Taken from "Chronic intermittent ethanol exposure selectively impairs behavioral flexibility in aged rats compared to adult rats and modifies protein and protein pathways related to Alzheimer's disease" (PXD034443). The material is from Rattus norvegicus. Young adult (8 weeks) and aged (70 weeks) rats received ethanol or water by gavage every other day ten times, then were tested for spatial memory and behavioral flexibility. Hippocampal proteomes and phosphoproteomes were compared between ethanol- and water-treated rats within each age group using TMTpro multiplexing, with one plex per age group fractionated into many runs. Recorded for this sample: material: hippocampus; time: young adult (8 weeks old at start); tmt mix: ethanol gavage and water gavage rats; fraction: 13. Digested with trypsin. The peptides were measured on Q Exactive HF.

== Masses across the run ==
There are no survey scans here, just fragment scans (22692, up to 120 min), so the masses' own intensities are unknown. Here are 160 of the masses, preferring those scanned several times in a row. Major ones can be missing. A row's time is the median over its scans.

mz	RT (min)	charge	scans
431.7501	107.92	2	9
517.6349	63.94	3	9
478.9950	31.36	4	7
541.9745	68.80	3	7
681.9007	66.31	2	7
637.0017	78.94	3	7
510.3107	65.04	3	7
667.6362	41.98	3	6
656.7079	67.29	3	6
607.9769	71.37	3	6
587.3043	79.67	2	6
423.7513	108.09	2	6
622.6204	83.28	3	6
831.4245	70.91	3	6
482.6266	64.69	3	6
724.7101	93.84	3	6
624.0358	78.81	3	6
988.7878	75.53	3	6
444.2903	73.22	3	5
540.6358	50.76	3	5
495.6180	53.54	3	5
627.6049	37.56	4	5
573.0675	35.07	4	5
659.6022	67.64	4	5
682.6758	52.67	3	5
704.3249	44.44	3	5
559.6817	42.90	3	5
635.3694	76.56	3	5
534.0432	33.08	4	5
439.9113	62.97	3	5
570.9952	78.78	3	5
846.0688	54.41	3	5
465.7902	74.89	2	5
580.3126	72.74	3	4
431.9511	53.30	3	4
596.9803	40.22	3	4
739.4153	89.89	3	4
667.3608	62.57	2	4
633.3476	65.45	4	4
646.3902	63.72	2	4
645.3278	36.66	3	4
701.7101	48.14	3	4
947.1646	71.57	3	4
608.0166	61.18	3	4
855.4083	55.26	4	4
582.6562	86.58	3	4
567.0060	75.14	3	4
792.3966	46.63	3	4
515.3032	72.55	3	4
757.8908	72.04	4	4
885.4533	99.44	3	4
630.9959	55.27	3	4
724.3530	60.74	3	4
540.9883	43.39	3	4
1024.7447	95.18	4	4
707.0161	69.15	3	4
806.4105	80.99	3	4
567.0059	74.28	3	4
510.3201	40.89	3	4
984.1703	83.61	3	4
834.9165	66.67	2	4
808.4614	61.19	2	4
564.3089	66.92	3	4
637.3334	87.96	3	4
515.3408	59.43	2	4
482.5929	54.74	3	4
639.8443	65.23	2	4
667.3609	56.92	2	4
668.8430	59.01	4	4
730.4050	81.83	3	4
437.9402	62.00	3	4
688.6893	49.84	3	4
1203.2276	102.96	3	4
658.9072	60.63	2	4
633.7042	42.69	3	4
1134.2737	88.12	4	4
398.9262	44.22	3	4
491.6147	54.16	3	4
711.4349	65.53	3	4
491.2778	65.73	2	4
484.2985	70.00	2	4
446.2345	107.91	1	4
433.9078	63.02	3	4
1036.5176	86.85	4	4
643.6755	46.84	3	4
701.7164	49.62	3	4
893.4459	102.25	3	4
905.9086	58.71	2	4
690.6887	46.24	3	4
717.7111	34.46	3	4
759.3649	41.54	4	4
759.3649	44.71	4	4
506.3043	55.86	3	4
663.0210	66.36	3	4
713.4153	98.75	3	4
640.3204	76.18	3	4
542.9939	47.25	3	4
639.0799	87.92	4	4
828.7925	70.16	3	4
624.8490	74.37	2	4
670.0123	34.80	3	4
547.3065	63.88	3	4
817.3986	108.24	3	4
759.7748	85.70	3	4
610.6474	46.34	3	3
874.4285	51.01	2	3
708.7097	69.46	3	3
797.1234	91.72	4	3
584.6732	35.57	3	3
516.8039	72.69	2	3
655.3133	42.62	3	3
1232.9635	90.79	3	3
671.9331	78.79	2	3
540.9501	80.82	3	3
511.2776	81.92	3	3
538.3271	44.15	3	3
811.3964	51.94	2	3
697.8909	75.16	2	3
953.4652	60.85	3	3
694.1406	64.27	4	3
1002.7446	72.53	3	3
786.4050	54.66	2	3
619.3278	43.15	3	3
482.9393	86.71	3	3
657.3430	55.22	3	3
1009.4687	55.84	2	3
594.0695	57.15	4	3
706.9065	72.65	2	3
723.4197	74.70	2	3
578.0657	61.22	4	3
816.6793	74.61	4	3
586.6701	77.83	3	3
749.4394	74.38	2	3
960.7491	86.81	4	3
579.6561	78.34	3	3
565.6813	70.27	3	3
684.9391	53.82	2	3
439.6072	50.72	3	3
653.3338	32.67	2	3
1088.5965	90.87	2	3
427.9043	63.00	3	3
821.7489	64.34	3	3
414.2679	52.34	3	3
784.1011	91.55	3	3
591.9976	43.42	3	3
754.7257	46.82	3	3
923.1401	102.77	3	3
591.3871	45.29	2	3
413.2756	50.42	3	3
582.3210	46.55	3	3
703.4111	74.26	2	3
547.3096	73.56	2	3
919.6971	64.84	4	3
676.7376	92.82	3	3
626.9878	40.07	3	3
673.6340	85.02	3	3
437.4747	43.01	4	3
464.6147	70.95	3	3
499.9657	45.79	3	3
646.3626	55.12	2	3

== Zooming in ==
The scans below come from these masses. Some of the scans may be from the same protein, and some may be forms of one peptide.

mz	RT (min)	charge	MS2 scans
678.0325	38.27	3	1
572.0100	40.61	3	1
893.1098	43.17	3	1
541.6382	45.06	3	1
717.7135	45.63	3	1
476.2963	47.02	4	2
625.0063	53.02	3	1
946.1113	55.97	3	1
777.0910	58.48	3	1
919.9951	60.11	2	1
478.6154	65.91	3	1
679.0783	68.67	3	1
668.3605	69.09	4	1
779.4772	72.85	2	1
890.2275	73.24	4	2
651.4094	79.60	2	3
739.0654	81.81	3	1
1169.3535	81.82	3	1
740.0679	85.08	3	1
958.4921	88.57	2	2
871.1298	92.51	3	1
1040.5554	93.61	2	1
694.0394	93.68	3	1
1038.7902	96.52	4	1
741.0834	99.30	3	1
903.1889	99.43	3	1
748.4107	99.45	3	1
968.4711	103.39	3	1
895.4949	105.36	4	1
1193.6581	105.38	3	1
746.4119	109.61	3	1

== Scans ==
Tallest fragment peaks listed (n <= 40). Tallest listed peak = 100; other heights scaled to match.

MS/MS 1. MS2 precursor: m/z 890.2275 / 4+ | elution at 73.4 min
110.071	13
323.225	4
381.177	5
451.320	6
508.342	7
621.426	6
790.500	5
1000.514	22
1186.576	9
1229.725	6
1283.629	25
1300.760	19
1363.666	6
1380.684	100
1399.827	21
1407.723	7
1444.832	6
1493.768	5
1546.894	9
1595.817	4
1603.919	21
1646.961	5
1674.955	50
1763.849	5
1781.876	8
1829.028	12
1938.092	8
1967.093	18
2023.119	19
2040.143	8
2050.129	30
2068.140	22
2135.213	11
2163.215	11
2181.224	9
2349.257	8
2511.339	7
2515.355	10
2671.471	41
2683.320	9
Rank 1: unknown

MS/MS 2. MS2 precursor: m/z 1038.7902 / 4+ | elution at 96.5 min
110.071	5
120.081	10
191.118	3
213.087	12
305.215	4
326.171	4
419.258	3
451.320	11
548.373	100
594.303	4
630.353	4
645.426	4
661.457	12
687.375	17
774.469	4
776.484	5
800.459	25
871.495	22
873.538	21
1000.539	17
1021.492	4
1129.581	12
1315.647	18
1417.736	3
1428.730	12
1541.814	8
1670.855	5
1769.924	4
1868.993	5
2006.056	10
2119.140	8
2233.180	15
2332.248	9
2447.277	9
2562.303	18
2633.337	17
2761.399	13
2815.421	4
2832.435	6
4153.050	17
Rank 1: (+304.21)-GGPGGGLAEEGELIEVVHLNVDDAQAFADNPDIPK(+304.21)
P(correct): 0.99
Fragment annotation: 548.37 y2 | 800.46 b7 | 871.50 b8 | 873.54 y5 | 2562.30 b23 | 1315.65 b12 | 687.38 b6 | 2633.34 b24 | 1000.54 b9 | 2233.18 b20 | 2761.40 b25 | 213.09 internal-PD | 661.46 y3 | 1428.73 b13 | 1129.58 b10 | 451.32 y1 | 120.08 immonium F | 2006.06 b18 | 2332.25 b21 | 2447.28 b22 | 2119.14 b19 | 1541.81 b14 | 2832.44 b26 | 1670.86 b15 | 110.07 immonium H | 1868.99 b17 | 776.48 y4 | 1769.92 b16 | 630.35 b5 | 326.17 internal-PDI | 305.22 whole tag | 2815.42 b26-17 | 419.26 b2

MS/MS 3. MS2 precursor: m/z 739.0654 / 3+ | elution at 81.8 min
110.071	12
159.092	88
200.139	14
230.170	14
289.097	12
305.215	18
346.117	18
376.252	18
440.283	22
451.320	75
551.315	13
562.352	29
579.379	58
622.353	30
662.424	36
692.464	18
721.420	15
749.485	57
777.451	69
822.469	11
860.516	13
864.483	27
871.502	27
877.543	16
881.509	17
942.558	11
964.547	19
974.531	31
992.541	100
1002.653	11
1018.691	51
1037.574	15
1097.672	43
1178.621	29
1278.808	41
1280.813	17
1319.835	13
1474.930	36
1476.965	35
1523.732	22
Rank 1: (+304.21)-MILDSQWC(+57.02)QGLQK(+304.21)
P(correct): 0.99
Fragment annotation: 992.54 b6 | 159.09 immonium W | 451.32 y1 | 777.45 b4 | 579.38 y2 | 749.49 y4 | 662.42 b3 | 974.53 b6-18 | 562.35 y2-17 | 1178.62 b7 | 864.48 b5 | 1523.73 b10 | 964.55 a6 | 346.12 internal-C(+57.02)QG | 305.22 whole tag | 692.46 y3 | 877.54 y5 | 1037.57 y6 | 860.52 y5-17 | 289.10 internal-C(+57.02)Q

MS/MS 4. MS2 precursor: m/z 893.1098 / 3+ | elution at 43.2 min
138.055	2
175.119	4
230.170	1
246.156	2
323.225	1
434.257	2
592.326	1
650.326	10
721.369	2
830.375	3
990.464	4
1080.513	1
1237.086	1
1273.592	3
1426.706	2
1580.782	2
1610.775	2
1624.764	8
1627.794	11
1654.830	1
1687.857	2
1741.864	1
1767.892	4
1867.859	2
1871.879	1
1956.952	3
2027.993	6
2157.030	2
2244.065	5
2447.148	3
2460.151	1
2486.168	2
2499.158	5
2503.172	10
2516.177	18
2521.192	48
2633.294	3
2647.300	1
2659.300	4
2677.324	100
Rank 1: (+304.21)-ESAEQSSGPGPSLRPQN(+0.98)STTWR
P(correct): 0.85
Alternative assignments: anything else (confidence 0.15)
Fragment annotation: 2677.32 parent | 650.33 y5 | 2027.99 b17 | 2244.07 y21 | 990.46 y8 | 175.12 y1 | 1767.89 b15-17 | 1956.95 y18 | 2486.17 b21-17 | 1580.78 y14-17 | 1426.71 y12-17 | 1687.86 b14 | 434.26 b1 | 721.37 b4 | 2157.03 y20 | 1080.51 b8 | 1741.86 y16 | 1654.83 y15 | 592.33 b3

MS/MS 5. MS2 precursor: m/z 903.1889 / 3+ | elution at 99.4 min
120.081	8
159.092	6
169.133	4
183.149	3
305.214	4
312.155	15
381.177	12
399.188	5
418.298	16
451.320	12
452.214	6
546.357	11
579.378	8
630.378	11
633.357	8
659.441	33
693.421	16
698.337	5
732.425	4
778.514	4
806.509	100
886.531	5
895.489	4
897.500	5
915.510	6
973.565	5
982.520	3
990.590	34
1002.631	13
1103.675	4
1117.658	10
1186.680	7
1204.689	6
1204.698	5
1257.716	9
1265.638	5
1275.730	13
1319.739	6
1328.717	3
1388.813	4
Rank 1: (+304.21)-IQIFPVDSAIDTISPLNQK(+304.21)
P(correct): 0.99
Fragment annotation: 806.51 b4 | 990.59 y6 | 659.44 b3 | 418.30 b1 | 693.42 y3 | 312.16 internal-PVD | 1275.73 b9 | 1002.63 b6 | 451.32 y1 | 546.36 b2 | 1117.66 b7 | 1257.72 b9-18 | 579.38 y2 | 120.08 immonium F | 1186.68 b8-18 | 1204.69 b8 | 1319.74 y9 | 399.19 internal-PVDS | 973.57 y6-17 | 886.53 b5-17 | 778.51 a4 | 305.21 whole tag | 1103.68 y7 | 1388.81 b10

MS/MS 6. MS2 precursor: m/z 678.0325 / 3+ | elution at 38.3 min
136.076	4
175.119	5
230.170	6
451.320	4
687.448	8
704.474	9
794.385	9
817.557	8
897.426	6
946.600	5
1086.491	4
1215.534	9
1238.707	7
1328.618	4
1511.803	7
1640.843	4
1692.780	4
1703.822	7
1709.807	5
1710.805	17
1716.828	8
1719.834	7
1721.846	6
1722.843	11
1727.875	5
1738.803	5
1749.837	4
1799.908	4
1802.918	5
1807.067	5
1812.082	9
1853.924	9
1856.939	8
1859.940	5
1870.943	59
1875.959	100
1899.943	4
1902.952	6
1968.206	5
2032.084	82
Rank 1: (+304.21)-SEGSEYEEIPK(+304.21)R
P(correct): 0.60
Alternative assignments: (+304.21)-SEGSEYEELPK(+304.21)R (confidence 0.40)
Mass alone cannot separate the I and L versions.
Fragment annotation, taking the likeliest candidate: 2032.08 parent | 794.39 b5 | 1215.53 b8 | 704.47 y3 | 817.56 y4 | 687.45 y3-17 | 1511.80 y10 | 1238.71 y7 | 946.60 y5 | 175.12 y1 | 1328.62 b9 | 1086.49 b7 | 136.08 immonium Y | 1640.84 y11

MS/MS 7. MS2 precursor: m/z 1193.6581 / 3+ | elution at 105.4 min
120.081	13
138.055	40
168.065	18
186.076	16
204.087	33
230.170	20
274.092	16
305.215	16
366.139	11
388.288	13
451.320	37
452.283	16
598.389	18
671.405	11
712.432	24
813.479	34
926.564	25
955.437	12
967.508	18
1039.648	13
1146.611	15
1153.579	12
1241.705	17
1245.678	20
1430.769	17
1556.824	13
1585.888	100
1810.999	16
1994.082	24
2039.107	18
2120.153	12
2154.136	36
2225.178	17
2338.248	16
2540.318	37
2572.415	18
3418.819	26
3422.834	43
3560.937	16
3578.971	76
Rank 1: (+304.21)-FLSGEEWK(+304.21)PGALDDALSDILTNFK(+304.21)
P(correct): 0.99
Fragment annotation: 1585.89 b8 | 3578.97 parent | 2540.32 b18 | 451.32 y1 | 2154.14 b14 | 813.48 y4 | 926.56 y5 | 1994.08 y16 | 712.43 y3 | 2039.11 b13 | 598.39 y2 | 967.51 b6 | 2225.18 b15 | 1241.71 y8 | 2338.25 b16 | 305.22 whole tag | 452.28 b1 | 1811.00 b11 | 120.08 immonium F | 1039.65 y6 | 1153.58 b7

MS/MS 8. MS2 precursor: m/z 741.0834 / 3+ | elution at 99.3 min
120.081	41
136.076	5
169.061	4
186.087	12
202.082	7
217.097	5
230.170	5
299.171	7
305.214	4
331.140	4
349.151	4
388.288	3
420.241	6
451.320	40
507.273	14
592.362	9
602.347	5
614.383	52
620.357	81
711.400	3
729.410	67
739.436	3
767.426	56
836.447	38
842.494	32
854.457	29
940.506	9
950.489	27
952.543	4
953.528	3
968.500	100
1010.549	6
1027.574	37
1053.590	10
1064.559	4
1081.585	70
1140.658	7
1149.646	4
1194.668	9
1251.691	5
Rank 1: (+304.21)-DSIFSNLIGQLDYK(+304.21)
P(correct): 0.99
Fragment annotation: 968.50 b6 | 620.36 b3 | 1081.59 b7 | 729.41 y3 | 767.43 b4 | 614.38 y2 | 120.08 immonium F | 451.32 y1 | 836.45 b5-18 | 1027.57 y6 | 842.49 y4 | 854.46 b5 | 950.49 b6-18 | 507.27 b2 | 186.09 internal-GQ | 1053.59 a7 | 592.36 a3 | 1194.67 b8 | 940.51 a6 | 202.08 internal-SN | 299.17 internal-IGQ | 1140.66 y7 | 420.24 b1 | 1010.55 y6-17 | 602.35 b3-18 | 136.08 immonium Y | 1251.69 b9 | 349.15 internal-FSN | 305.21 whole tag | 331.14 internal-FSN-18 | 1064.56 b7-17 | 952.54 y5-18 | 953.53 y5-17 | 711.40 y3-18

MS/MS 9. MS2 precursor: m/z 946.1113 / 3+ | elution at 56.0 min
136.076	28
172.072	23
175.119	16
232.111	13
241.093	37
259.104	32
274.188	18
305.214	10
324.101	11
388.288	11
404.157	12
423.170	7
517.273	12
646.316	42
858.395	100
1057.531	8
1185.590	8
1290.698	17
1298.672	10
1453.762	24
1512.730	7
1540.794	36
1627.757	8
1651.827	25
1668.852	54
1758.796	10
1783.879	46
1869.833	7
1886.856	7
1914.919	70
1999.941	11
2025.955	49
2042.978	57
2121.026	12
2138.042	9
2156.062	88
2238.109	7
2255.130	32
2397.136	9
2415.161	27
Rank 1: NGSYC(+57.02)VLQMDQSYK(+304.21)PDENEVR
P(correct): 0.99
Fragment annotation: 858.40 y7 | 2156.06 y15 | 1914.92 y13 | 2042.98 y14 | 1668.85 y11 | 2025.96 y14-17 | 1783.88 y12 | 646.32 y5 | 241.09 b3-18 | 1540.79 y10 | 259.10 b3 | 2255.13 y16 | 136.08 immonium Y | 2415.16 y17 | 1651.83 y11-17 | 1453.76 y9 | 172.07 b2 | 274.19 y2 | 1290.70 y8 | 175.12 y1 | 404.16 b4-18 | 517.27 y4 | 324.10 internal-YC(+57.02) | 305.21 whole tag | 2138.04 y15-18 | 2397.14 y17-18 | 423.17 internal-YC(+57.02)V | 2238.11 y16-17

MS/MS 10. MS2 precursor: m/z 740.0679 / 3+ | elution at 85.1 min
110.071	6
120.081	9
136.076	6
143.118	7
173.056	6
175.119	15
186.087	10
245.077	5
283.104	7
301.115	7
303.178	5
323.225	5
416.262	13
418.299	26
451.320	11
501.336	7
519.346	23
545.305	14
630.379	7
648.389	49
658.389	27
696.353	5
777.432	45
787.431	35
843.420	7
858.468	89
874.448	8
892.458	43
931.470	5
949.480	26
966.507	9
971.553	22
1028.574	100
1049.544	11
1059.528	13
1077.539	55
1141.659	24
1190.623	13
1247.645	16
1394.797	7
Rank 1: (+304.21)-LTEEDGQLGIAELELQR
P(correct): 0.99
Fragment annotation: 1028.57 y9 | 858.47 y7 | 1077.54 b7 | 648.39 b3 | 777.43 b4 | 892.46 b5 | 787.43 y6 | 658.39 y5 | 949.48 b6 | 418.30 b1 | 1141.66 y10 | 519.35 b2 | 971.55 y8 | 1247.65 b9 | 175.12 y1 | 545.31 y4 | 1190.62 b8 | 416.26 y3 | 1059.53 b7-18 | 1049.54 a7 | 186.09 internal-GQ | 874.45 b5-18 | 630.38 b3-18 | 501.34 b2-18 | 301.12 internal-DGQ | 173.06 internal-DG | 245.08 internal-ED | 931.47 b6-18 | 303.18 y2

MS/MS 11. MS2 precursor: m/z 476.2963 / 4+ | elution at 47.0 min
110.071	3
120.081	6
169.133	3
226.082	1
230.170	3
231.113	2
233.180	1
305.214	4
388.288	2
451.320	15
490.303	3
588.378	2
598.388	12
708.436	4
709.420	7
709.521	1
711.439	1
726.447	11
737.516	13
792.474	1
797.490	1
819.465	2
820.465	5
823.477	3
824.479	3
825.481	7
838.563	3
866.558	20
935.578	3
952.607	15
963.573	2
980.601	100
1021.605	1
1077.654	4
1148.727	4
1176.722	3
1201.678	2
Rank 1: (+304.21)-K(+304.21)ENPVQFK(+304.21)
P(correct): 0.99
Fragment annotation: 980.60 b3 | 866.56 b2 | 451.32 y1 | 952.61 a3 | 737.52 b1 | 598.39 y2 | 726.45 y3 | 709.42 y3-17 | 120.08 immonium F | 1077.65 b4 | 305.21 whole tag | 1148.73 a5 | 708.44 y3-18 | 1176.72 b5 | 838.56 a2 | 963.57 b3-17 | 709.52 a1

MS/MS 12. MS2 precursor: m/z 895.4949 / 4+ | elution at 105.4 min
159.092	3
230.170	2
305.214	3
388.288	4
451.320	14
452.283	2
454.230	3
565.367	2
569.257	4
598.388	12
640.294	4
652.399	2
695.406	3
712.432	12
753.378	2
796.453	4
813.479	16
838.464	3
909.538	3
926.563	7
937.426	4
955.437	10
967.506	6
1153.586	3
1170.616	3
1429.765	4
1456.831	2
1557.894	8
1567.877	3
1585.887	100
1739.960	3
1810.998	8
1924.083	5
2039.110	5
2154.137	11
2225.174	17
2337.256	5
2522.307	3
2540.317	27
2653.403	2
Same neutral mass as scan 7, at another charge and at about the same time. The peaks in common include that scan's b14, b15, b18, y1, y2, y3, y4 and y5.
Rank 1: (+304.21)-FLSGEEWK(+304.21)PGALDDALSDILTNFK(+304.21)
P(correct): 0.99
Fragment annotation: 1585.89 b8 | 2540.32 b18 | 2225.17 b15 | 813.48 y4 | 451.32 y1 | 598.39 y2 | 712.43 y3 | 2154.14 b14 | 1557.89 a8 | 1811.00 b11 | 926.56 y5 | 967.51 b6 | 1924.08 b12 | 2039.11 b13 | 569.26 internal-PGALDD | 796.45 y4-17 | 1567.88 b8-18 | 1153.59 b7 | 909.54 y5-17 | 838.46 b5 | 454.23 internal-PGALD | 2522.31 b18-18 | 305.21 whole tag | 1739.96 b10 | 159.09 immonium W | 695.41 y3-17 | 452.28 b1 | 565.37 b2 | 2653.40 b19 | 652.40 b3

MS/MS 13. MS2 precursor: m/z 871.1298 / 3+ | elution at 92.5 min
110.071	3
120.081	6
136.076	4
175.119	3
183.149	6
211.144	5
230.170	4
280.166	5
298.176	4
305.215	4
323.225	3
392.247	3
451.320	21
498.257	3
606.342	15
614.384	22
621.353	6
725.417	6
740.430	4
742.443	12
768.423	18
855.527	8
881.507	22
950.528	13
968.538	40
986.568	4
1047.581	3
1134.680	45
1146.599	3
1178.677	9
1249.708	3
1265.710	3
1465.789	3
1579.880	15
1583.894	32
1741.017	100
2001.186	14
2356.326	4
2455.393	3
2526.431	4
Rank 1: (+304.21)-TASGFISPLSAEC(+57.02)MLQYK(+304.21)
P(correct): 0.99
Fragment annotation: 968.54 b7 | 614.38 y2 | 881.51 b6 | 451.32 y1 | 768.42 b5 | 950.53 b7-18 | 742.44 y3 | 1178.68 b9 | 855.53 y4 | 120.08 immonium F | 621.35 b4 | 183.15 internal-PL-28 | 725.42 y3-17 | 280.17 internal-ISP-18 | 211.14 internal-PL | 305.22 whole tag | 740.43 a5 | 136.08 immonium Y | 298.18 internal-ISP | 986.57 y5 | 1146.60 y6 | 1265.71 b10 | 498.26 internal-PLSAE | 1047.58 b8-18 | 1465.79 b12

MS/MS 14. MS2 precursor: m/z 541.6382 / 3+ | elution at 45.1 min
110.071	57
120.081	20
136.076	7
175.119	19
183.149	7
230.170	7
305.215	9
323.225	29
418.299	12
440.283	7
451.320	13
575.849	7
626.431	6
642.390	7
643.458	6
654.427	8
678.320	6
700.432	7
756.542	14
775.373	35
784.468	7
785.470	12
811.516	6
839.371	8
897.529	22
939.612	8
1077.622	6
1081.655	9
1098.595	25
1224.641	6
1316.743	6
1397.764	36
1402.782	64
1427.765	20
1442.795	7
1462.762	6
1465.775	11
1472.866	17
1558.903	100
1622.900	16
Rank 1: (+304.21)-RPIIPGM(+15.99)EFSR
P(correct): 0.60
Alternative assignments: anything else (confidence 0.40)
Fragment annotation: 775.37 y7-64 | 1098.60 y10-64 | 120.08 immonium F | 175.12 y1 | 1622.90 parent | 305.22 whole tag | 654.43 b3-17 | 839.37 y7 | 643.46 a3 | 678.32 y6-64

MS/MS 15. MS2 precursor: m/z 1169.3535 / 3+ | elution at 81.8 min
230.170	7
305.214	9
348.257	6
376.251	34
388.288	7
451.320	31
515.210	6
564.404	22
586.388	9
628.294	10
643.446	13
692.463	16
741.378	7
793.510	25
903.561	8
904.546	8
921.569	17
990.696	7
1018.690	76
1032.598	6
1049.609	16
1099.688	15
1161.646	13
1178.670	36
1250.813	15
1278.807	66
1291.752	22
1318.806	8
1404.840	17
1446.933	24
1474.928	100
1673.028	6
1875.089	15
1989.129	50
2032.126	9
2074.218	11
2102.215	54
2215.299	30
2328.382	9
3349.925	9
Rank 1: (+304.21)-APLK(+304.21)PYPVPTSDNILIQEQTQLK(+304.21)
P(correct): 0.99
Fragment annotation: 1474.93 b8 | 1018.69 b4 | 1278.81 b6 | 2102.22 b14 | 1989.13 b13 | 1178.67 y7 | 376.25 b1 | 451.32 y1 | 2215.30 b15 | 793.51 y4 | 1446.93 a8 | 564.40 y2 | 1291.75 y8 | 921.57 y5 | 1404.84 y9 | 692.46 y3 | 1875.09 b12 | 1250.81 a6 | 1161.65 y7-17 | 643.45 internal-PLK(+304.21) | 2074.22 a14 | 628.29 internal-PTSDNI | 2032.13 y15 | 2328.38 b16 | 586.39 b3 | 305.21 whole tag | 903.56 y5-18 | 904.55 y5-17 | 990.70 a4 | 1673.03 b10 | 348.26 a1 | 1032.60 y6-18 | 515.21 internal-PTSDN

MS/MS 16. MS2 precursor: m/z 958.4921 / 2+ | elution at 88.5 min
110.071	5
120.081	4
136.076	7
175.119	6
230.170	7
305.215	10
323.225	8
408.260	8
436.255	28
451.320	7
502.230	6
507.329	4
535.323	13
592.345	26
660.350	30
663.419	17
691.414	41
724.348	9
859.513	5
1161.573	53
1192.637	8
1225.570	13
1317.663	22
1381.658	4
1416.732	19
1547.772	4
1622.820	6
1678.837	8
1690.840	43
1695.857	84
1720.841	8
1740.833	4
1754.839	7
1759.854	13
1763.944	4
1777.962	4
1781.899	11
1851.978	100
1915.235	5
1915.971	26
Rank 1: (+304.21)-MVGVPAAFDMM(+15.99)LTGR
P(correct): 0.50
Alternative assignments: (+304.21)-MVGVPAAFDM(+15.99)MLTGR (confidence 0.45)
The peaks do not settle the modification site.
Fragment annotation, taking the likeliest candidate: 1161.57 y11-64 | 691.41 b4 | 660.35 y6-64 | 436.26 b1 | 592.35 b3 | 1915.97 parent | 1317.66 y13-64 | 1416.73 y14-64 | 663.42 a4 | 535.32 b2 | 1225.57 y11 | 305.22 whole tag | 724.35 y6 | 408.26 a1 | 1192.64 b9 | 502.23 internal-PAAFD | 175.12 y1 | 120.08 immonium F | 507.33 a2 | 1381.66 y13

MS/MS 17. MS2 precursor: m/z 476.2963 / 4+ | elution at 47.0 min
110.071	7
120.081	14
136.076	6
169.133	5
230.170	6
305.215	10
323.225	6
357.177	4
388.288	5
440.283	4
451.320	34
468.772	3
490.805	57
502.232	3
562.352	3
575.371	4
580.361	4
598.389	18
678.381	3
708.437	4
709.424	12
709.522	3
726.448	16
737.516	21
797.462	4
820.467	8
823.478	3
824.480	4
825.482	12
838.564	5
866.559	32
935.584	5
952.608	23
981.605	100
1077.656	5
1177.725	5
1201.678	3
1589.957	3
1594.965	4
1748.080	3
The same precursor as scan 11 and at about the same time. The peaks in common include that scan's b1, b2, b4, y1, y2 and y3.
Rank 1: (+304.21)-K(+304.21)ENPVQFK(+304.21)
P(correct): 0.99
Fragment annotation: 490.81 b3^2 | 451.32 y1 | 866.56 b2 | 952.61 a3 | 737.52 b1 | 598.39 y2 | 726.45 y3 | 120.08 immonium F | 709.42 y3-17 | 305.22 whole tag | 1077.66 b4 | 838.56 a2 | 708.44 y3-18 | 709.52 a1

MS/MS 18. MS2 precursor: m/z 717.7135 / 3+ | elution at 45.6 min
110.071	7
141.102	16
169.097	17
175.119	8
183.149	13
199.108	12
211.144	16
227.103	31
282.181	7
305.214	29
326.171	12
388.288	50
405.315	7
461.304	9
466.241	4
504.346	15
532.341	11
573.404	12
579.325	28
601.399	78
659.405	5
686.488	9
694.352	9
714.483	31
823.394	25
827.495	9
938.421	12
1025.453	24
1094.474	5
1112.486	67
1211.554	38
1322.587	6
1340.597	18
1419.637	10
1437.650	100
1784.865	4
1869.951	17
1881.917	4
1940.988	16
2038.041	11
Rank 1: LPAK(+304.21)PEVSSDEDIQYR
P(correct): 0.99
Fragment annotation: 1437.65 y12 | 601.40 internal-PAK(+304.21) | 1112.49 y9 | 1211.55 y10 | 714.48 b4 | 227.10 internal-PE | 305.21 whole tag | 579.33 y4 | 823.39 y6 | 1025.45 y8 | 1340.60 y11 | 1869.95 y13 | 169.10 internal-PA | 141.10 internal-PA-28 | 211.14 b2 | 1940.99 y14 | 504.35 internal-AK(+304.21) | 183.15 a2 | 199.11 internal-PE-28 | 938.42 y7 | 326.17 internal-PEV | 2038.04 y15 | 1419.64 y12-18 | 694.35 y5 | 686.49 a4 | 827.50 internal-PAK(+304.21)PE | 175.12 y1 | 282.18 b3 | 1322.59 y11-18 | 1094.47 y9-18 | 659.41 internal-K(+304.21)PE | 466.24 y3

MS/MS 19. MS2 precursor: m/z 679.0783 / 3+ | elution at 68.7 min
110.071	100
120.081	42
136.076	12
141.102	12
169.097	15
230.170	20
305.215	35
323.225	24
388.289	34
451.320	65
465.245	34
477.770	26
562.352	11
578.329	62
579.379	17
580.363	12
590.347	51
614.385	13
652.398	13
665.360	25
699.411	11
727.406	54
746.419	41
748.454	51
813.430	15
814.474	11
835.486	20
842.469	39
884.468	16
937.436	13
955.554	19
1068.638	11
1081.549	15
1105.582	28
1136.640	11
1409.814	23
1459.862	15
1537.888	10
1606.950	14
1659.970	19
Rank 1: (+304.21)-AVETHILFLQQK(+304.21)
P(correct): 0.99
Fragment annotation: 110.07 immonium H | 451.32 y1 | 120.08 immonium F | 842.47 b5 | 305.22 whole tag | 1659.97 y11 | 955.55 b6 | 579.38 y2 | 1068.64 b7 | 814.47 a5 | 562.35 y2-17

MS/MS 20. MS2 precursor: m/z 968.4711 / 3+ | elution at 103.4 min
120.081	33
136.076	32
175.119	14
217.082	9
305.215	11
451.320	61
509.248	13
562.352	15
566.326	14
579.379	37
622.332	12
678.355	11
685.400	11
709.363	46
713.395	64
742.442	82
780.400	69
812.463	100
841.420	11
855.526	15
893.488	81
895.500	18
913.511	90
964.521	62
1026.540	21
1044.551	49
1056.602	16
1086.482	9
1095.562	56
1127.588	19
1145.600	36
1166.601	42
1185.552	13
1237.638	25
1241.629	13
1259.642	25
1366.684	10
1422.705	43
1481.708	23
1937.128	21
Rank 1: (+304.21)-GFGFVTMTNYDEAAMAIASLNGYR
P(correct): 0.99
Fragment annotation: 812.46 b5 | 913.51 b6 | 893.49 y8 | 780.40 y7 | 713.40 b4 | 964.52 y9 | 1095.56 y10 | 1044.55 b7 | 709.36 y6 | 1422.71 b10 | 1166.60 y11 | 1145.60 b8 | 120.08 immonium F | 136.08 immonium Y | 1237.64 y12 | 1259.64 b9 | 1481.71 y14 | 1026.54 b7-18 | 1127.59 b8-18 | 895.50 b6-18 | 175.12 y1 | 566.33 b3 | 509.25 y4 | 1241.63 b9-18 | 622.33 y5 | 685.40 a4 | 305.22 whole tag | 1366.68 y13

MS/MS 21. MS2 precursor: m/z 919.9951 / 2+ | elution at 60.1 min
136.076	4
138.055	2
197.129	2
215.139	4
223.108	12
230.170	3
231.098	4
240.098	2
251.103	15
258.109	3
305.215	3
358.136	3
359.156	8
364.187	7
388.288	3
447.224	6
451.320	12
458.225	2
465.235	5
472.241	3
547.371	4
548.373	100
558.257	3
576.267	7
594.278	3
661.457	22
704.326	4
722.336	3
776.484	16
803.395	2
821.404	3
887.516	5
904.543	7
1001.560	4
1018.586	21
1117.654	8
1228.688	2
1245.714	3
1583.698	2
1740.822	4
Rank 1: SYLTEQVNQDLPK(+304.21)
P(correct): 0.99
Fragment annotation: 548.37 y2 | 661.46 y3 | 1018.59 y6 | 776.48 y4 | 251.10 b2 | 223.11 a2 | 451.32 y1 | 359.16 internal-TEQ | 1117.65 y7 | 904.54 y5 | 364.19 b3 | 576.27 b5-18 | 447.22 b4-18 | 465.24 b4 | 887.52 y5-17 | 231.10 internal-TE | 215.14 internal-LT | 1001.56 y6-17 | 704.33 b6-18 | 136.08 immonium Y | 358.14 internal-NQD | 821.40 b7 | 305.22 whole tag | 258.11 internal-EQ | 722.34 b6 | 472.24 internal-LTEQ | 1245.71 y8 | 594.28 b5 | 240.10 internal-EQ-18 | 803.40 b7-18 | 197.13 internal-LT-18 | 458.23 internal-TEQV | 1228.69 y8-17

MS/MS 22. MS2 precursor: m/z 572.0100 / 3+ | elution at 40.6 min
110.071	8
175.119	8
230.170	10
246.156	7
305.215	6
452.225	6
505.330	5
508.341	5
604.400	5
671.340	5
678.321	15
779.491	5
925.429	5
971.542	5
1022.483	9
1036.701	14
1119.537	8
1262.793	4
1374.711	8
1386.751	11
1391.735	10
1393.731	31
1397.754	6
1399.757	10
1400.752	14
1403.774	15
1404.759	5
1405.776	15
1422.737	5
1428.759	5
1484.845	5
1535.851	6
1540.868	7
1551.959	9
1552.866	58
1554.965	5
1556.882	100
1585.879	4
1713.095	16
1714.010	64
Rank 1: (+304.21)-SLVK(+304.21)PENYR
P(correct): 0.90
Fragment annotation: 1714.01 parent | 678.32 y5 | 1036.70 b4 | 175.12 y1 | 305.22 whole tag | 452.23 y3 | 604.40 b3 | 505.33 b2 | 1262.79 b6

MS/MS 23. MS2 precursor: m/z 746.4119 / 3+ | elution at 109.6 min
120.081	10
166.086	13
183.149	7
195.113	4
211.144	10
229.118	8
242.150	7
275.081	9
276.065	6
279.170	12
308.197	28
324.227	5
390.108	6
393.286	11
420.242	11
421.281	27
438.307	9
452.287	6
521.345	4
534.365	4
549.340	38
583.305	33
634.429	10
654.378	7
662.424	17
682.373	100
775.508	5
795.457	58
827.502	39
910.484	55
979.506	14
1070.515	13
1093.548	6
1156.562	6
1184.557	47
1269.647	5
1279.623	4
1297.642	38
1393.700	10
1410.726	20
Rank 1: (+304.21)-DYVLDC(+57.02)NILPPLLQLF
P(correct): 0.99
Fragment annotation: 682.37 b3 | 795.46 b4 | 910.48 b5 | 1184.56 b7 | 827.50 y7 | 549.34 internal-PPLLQ | 1297.64 b8 | 583.31 b2 | 308.20 internal-LPP | 421.28 internal-ILPP | 1410.73 b9 | 662.42 internal-PPLLQL | 1070.52 b6 | 166.09 y1 | 279.17 y2 | 420.24 b1 | 120.08 immonium F | 1393.70 b9-17 | 211.14 internal-LP | 275.08 internal-C(+57.02)N | 229.12 internal-LD | 654.38 a3 | 183.15 internal-LP-28 | 242.15 internal-LQ | 452.29 internal-PLLQ | 1156.56 a7 | 390.11 internal-DC(+57.02)N | 276.07 internal-DC(+57.02) | 1269.65 a8 | 324.23 internal-ILP | 1279.62 b8-18 | 195.11 internal-PP

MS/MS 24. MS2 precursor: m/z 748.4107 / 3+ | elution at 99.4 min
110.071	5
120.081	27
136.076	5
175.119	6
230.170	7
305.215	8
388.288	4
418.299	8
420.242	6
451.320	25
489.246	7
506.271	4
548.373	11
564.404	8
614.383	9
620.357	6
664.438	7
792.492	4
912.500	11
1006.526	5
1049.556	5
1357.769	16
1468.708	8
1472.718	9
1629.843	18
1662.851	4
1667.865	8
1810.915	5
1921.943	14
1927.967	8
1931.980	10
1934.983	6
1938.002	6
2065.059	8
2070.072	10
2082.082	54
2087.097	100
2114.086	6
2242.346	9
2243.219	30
Rank 1: (+304.21)-DSIFSNLIGQLDYK(+304.21), carrying a sodium ion in place of a proton (+21.982 Da) at an undetermined site
P(correct): 0.40
Alternative assignments: anything else (confidence 0.60)
Fragment annotation: 2243.22 parent | 120.08 immonium F | 451.32 y1 | 1629.84 b12 | 912.50 y13^2 | 614.38 y2 | 305.22 whole tag | 420.24 b1 | 620.36 b3 | 1049.56 y6 | 136.08 immonium Y

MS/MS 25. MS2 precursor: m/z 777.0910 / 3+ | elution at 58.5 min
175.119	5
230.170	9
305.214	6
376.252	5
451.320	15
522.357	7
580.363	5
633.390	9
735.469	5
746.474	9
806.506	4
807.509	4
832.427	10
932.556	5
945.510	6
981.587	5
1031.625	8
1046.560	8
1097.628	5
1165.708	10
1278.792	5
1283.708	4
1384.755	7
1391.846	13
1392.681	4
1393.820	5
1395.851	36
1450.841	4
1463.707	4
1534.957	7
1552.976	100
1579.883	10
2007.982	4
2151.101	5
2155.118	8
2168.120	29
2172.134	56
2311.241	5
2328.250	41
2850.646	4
Rank 1: (+304.21)-K(+304.21)EAC(+57.02)WTISNITAGNR
P(correct): 0.90
Fragment annotation: 832.43 y8 | 1046.56 y10 | 1384.76 b6 | 305.21 whole tag | 945.51 y9 | 1097.63 b4 | 175.12 y1 | 1392.68 y12 | 1283.71 b5 | 1463.71 y13

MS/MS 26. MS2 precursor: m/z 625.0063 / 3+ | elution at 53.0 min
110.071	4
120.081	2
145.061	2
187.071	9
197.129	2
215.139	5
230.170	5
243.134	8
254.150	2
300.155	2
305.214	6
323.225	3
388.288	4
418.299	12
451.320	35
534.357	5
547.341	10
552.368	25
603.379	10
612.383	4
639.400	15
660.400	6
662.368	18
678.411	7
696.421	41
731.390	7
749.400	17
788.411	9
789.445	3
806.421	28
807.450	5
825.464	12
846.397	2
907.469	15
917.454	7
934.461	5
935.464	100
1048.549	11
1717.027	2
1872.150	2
Rank 1: (+304.21)-LEDSGELEGSTK(+304.21)
P(correct): 0.99
Fragment annotation: 935.46 b6 | 696.42 y4 | 451.32 y1 | 806.42 b5 | 552.37 y2 | 662.37 b3 | 749.40 b4 | 907.47 a6 | 639.40 y3 | 825.46 y5 | 418.30 b1 | 1048.55 b7 | 547.34 b2 | 187.07 internal-GE | 788.41 b5-18 | 243.13 internal-EL | 917.45 b6-18 | 731.39 b4-18 | 678.41 y4-18 | 305.21 whole tag | 215.14 internal-EL-28 | 534.36 y2-18 | 807.45 y5-18 | 145.06 internal-SG | 300.16 internal-GEL

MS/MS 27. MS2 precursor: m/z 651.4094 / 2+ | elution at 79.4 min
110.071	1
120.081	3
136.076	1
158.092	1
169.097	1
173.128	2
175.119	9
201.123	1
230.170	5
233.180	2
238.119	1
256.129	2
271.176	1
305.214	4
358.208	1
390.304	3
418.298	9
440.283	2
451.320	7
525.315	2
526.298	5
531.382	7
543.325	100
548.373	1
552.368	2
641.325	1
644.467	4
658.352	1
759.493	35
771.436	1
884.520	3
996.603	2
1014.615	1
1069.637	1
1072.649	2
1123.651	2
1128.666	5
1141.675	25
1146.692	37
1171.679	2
Rank 1: (+304.21)-LLIDPASIR
P(correct): 0.99
Fragment annotation: 543.33 y5 | 759.49 b4 | 418.30 b1 | 175.12 y1 | 531.38 b2 | 526.30 y5-17 | 644.47 b3 | 305.21 whole tag | 884.52 y8 | 390.30 a1 | 256.13 internal-PAS | 525.32 y5-18 | 996.60 b7-18 | 173.13 internal-SI-28 | 201.12 internal-SI | 358.21 y3-17 | 158.09 y1-17 | 271.18 y2-17 | 658.35 y6 | 641.33 y6-17 | 771.44 y7 | 238.12 internal-PAS-18 | 1014.62 b7 | 169.10 internal-PA

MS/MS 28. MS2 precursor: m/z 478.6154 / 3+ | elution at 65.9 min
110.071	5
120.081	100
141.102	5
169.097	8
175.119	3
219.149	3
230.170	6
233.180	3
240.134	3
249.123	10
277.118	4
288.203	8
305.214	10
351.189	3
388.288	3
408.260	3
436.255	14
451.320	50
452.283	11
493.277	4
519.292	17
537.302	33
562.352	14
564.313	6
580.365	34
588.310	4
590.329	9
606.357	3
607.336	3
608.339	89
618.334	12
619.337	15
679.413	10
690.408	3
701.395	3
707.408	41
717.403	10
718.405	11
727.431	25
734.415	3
Rank 1: (+304.21)-MTAVFEK(+304.21)
P(correct): 0.99
Fragment annotation: 120.08 immonium F | 608.34 b3 | 451.32 y1 | 707.41 b4 | 580.37 y2 | 537.30 b2 | 727.43 y3 | 519.29 b2-18 | 562.35 y2-18 | 436.26 b1 | 305.21 whole tag | 249.12 internal-FE-28 | 679.41 a4 | 590.33 b3-18 | 277.12 internal-FE | 408.26 a1

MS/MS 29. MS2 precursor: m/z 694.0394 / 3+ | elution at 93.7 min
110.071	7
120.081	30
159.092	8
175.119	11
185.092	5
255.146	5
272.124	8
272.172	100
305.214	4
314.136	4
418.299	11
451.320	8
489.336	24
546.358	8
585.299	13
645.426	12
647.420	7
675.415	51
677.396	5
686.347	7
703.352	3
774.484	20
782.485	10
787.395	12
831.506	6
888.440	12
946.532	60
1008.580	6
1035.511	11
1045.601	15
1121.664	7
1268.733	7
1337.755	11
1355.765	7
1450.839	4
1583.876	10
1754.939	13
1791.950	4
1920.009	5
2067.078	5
Rank 1: (+304.21)-LAWVGDVFTTTPTDPR
P(correct): 0.99
Fragment annotation: 272.17 y2 | 946.53 b6 | 675.42 b3 | 120.08 immonium F | 489.34 b2 | 774.48 b4 | 1045.60 b7 | 585.30 y5 | 888.44 y8 | 787.40 y7 | 175.12 y1 | 1035.51 y9 | 418.30 b1 | 272.12 internal-VGD | 159.09 immonium W | 686.35 y6 | 647.42 a3 | 831.51 b5 | 255.15 y2-17 | 314.14 internal-PTD | 305.21 whole tag | 703.35 y13^2

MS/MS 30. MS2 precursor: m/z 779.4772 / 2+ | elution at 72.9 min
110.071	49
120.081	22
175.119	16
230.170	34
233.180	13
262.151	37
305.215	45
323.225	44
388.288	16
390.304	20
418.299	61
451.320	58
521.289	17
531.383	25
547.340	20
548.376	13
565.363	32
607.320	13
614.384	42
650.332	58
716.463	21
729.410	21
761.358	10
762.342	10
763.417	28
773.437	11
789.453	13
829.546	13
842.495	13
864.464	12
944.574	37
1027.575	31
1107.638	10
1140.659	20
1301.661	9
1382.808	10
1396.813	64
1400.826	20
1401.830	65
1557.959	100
Relative to scan 8, the neutral mass is about 663.29 Da lighter. Recurring here: scan 8's y1, y2, y3, y4, y6 and y7. Moved by the same mass: that scan's b7 to 418.30 (b1 here), b8 to 531.38 (b2 here).
Rank 1: (+304.21)-LIGQLDYK(+304.21)
P(correct): 0.99
Fragment annotation: 1557.96 parent | 418.30 b1 | 451.32 y1 | 305.22 whole tag | 614.38 y2 | 944.57 b6 | 1027.58 y6 | 531.38 b2 | 716.46 b4 | 729.41 y3 | 1140.66 y7 | 390.30 a1 | 829.55 b5 | 842.50 y4 | 1107.64 b7

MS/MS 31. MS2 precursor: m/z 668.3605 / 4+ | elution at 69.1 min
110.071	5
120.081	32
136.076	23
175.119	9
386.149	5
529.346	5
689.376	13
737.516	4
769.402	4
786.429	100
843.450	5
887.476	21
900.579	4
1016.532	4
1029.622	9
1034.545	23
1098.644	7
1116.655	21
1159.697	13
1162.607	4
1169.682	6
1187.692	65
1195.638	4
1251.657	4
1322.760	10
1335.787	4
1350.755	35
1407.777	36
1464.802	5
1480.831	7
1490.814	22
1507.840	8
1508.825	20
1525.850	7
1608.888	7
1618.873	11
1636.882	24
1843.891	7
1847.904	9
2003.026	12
Rank 1: (+304.21)-K(+304.21)YESAYGTQFTPC(+57.02)QLLR
P(correct): 0.99
Fragment annotation: 786.43 y6 | 1187.69 b5 | 1407.78 b7 | 1350.76 b6 | 120.08 immonium F | 1636.88 b9 | 136.08 immonium Y | 1034.55 y8 | 1490.81 b8-18 | 887.48 y7 | 1116.66 b4 | 1508.83 b8 | 689.38 y5 | 1159.70 a5 | 1618.87 b9-18 | 1322.76 a6 | 1029.62 b3 | 175.12 y1 | 1098.64 b4-18 | 1608.89 a9 | 1480.83 a8 | 1169.68 b5-18 | 386.15 internal-PC(+57.02)Q | 529.35 y4 | 900.58 b2 | 737.52 b1 | 769.40 y6-17 | 1016.53 y8-18 | 1162.61 y9

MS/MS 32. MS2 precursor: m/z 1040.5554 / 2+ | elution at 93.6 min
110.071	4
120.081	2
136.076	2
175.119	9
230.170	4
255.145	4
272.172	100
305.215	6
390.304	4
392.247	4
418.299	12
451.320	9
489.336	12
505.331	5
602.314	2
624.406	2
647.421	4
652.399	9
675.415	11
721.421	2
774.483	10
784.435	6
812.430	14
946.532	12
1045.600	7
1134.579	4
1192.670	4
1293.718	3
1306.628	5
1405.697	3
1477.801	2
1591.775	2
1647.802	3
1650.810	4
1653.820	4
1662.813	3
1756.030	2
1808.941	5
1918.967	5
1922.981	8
Same neutral mass as scan 29, at another charge and at about the same time. Shared peaks include that scan's b1, b2, b3, b4, b6, b7, y1 and y2.
Rank 1: (+304.21)-LAWVGDVFTTTPTDPR
P(correct): 0.99
Fragment annotation: 272.17 y2 | 489.34 b2 | 418.30 b1 | 946.53 b6 | 675.42 b3 | 774.48 b4 | 175.12 y1 | 1045.60 b7 | 305.22 whole tag | 1306.63 y12 | 1808.94 b14 | 1134.58 y10 | 1192.67 b8 | 255.15 y2-17 | 390.30 a1 | 647.42 a3 | 1405.70 y13 | 1662.81 y15 | 1293.72 b9 | 120.08 immonium F | 1591.78 y14 | 1477.80 b11-18

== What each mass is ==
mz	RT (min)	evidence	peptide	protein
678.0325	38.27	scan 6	(+304.21)-SEGSEYEEIPK(+304.21)R (I or L uncertain)	Prrc2a
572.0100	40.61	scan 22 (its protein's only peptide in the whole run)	(+304.21)-SLVK(+304.21)PENYR	Vhl (rests on one peptide)
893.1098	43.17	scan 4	(+304.21)-ESAEQSSGPGPSLRPQN(+0.98)STTWR	Prrc2a
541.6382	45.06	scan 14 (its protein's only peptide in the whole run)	(+304.21)-RPIIPGM(+15.99)EFSR (uncertain)	S1pr1, if the peptide is right (rests on one peptide)
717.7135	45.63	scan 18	LPAK(+304.21)PEVSSDEDIQYR	Hadha
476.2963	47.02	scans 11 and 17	(+304.21)-K(+304.21)ENPVQFK(+304.21)	Ezr
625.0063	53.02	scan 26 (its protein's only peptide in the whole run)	(+304.21)-LEDSGELEGSTK(+304.21)	Ppp1r12b (rests on one peptide)
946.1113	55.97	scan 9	NGSYC(+57.02)VLQMDQSYK(+304.21)PDENEVR	Atic
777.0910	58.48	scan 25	(+304.21)-K(+304.21)EAC(+57.02)WTISNITAGNR	Kpna1 (or a close relative)
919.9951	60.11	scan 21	SYLTEQVNQDLPK(+304.21)	Pck2
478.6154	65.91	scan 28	(+304.21)-MTAVFEK(+304.21)	Ppp1r21
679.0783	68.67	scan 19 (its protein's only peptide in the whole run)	(+304.21)-AVETHILFLQQK(+304.21)	Polrmt (rests on one peptide)
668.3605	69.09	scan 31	(+304.21)-K(+304.21)YESAYGTQFTPC(+57.02)QLLR	Hadha
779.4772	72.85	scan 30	(+304.21)-LIGQLDYK(+304.21)	Hadha
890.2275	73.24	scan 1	unassigned	-
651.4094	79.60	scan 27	(+304.21)-LLIDPASIR	Iars1
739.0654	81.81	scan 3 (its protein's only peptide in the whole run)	(+304.21)-MILDSQWC(+57.02)QGLQK(+304.21)	Magi3 (rests on one peptide)
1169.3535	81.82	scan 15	(+304.21)-APLK(+304.21)PYPVPTSDNILIQEQTQLK(+304.21)	Iars1
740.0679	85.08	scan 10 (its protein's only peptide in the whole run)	(+304.21)-LTEEDGQLGIAELELQR	Bltp2 (rests on one peptide)
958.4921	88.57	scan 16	(+304.21)-MVGVPAAFDMM(+15.99)LTGR (site uncertain)	Hadha
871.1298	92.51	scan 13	(+304.21)-TASGFISPLSAEC(+57.02)MLQYK(+304.21)	Ppp1r21
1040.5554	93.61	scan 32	(+304.21)-LAWVGDVFTTTPTDPR	Prrc2a
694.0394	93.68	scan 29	(+304.21)-LAWVGDVFTTTPTDPR	Prrc2a
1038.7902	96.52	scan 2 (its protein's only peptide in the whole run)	(+304.21)-GGPGGGLAEEGELIEVVHLNVDDAQAFADNPDIPK(+304.21)	Nudt14 (rests on one peptide)
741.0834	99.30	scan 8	(+304.21)-DSIFSNLIGQLDYK(+304.21)	Hadha
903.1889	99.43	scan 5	(+304.21)-IQIFPVDSAIDTISPLNQK(+304.21)	Ppp1r21
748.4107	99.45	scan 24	(+304.21)-DSIFSNLIGQLDYK(+304.21) plus a sodium ion in place of a proton (+21.982 Da), site not determined (only a guess)	Hadha, if the peptide is right
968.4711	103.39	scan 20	(+304.21)-GFGFVTMTNYDEAAMAIASLNGYR	Elavl4 (or a close relative)
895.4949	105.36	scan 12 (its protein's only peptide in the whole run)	(+304.21)-FLSGEEWK(+304.21)PGALDDALSDILTNFK(+304.21)	Clcc1 (rests on one peptide)
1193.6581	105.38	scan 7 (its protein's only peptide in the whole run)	(+304.21)-FLSGEEWK(+304.21)PGALDDALSDILTNFK(+304.21)	Clcc1 (rests on one peptide)
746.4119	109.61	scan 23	(+304.21)-DYVLDC(+57.02)NILPPLLQLF	Kpna1

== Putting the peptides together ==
- Scans 4, 6, 29 and 32: 3 peptides of Protein PRRC2A (Prrc2a, Q6MG48). These scans cover residues 187-208, 790-805 and 1092-1103 of its 2161 residues.
- Scans 5, 13 and 28: 3 peptides of Protein phosphatase 1 regulatory subunit 21 (Ppp1r21, F1LYZ8). These scans cover residues 281-299, 391-397 and 504-521 of its 780 residues.
- Scans 8, 16, 18, 30 and 31: 5 peptides of Trifunctional enzyme subunit alpha, mitochondrial (Hadha, Q64428). These scans cover residues 191-205, 423-436, 661-676 and 735-751 of its 763 residues. Scan 24 may belong here too.
- Scans 15 and 27: 2 peptides of Isoleucine--tRNA ligase, cytoplasmic (Iars1, F1LS86). These scans cover residues 786-794 and 1039-1061 of its 1262 residues.
- Scans 23 and 25: 2 peptides of Importin subunit alpha-5 (Kpna1, P83953). These scans cover residues 205-220 and 356-370 of its 538 residues. 1 of the peptides could also come from a close relative.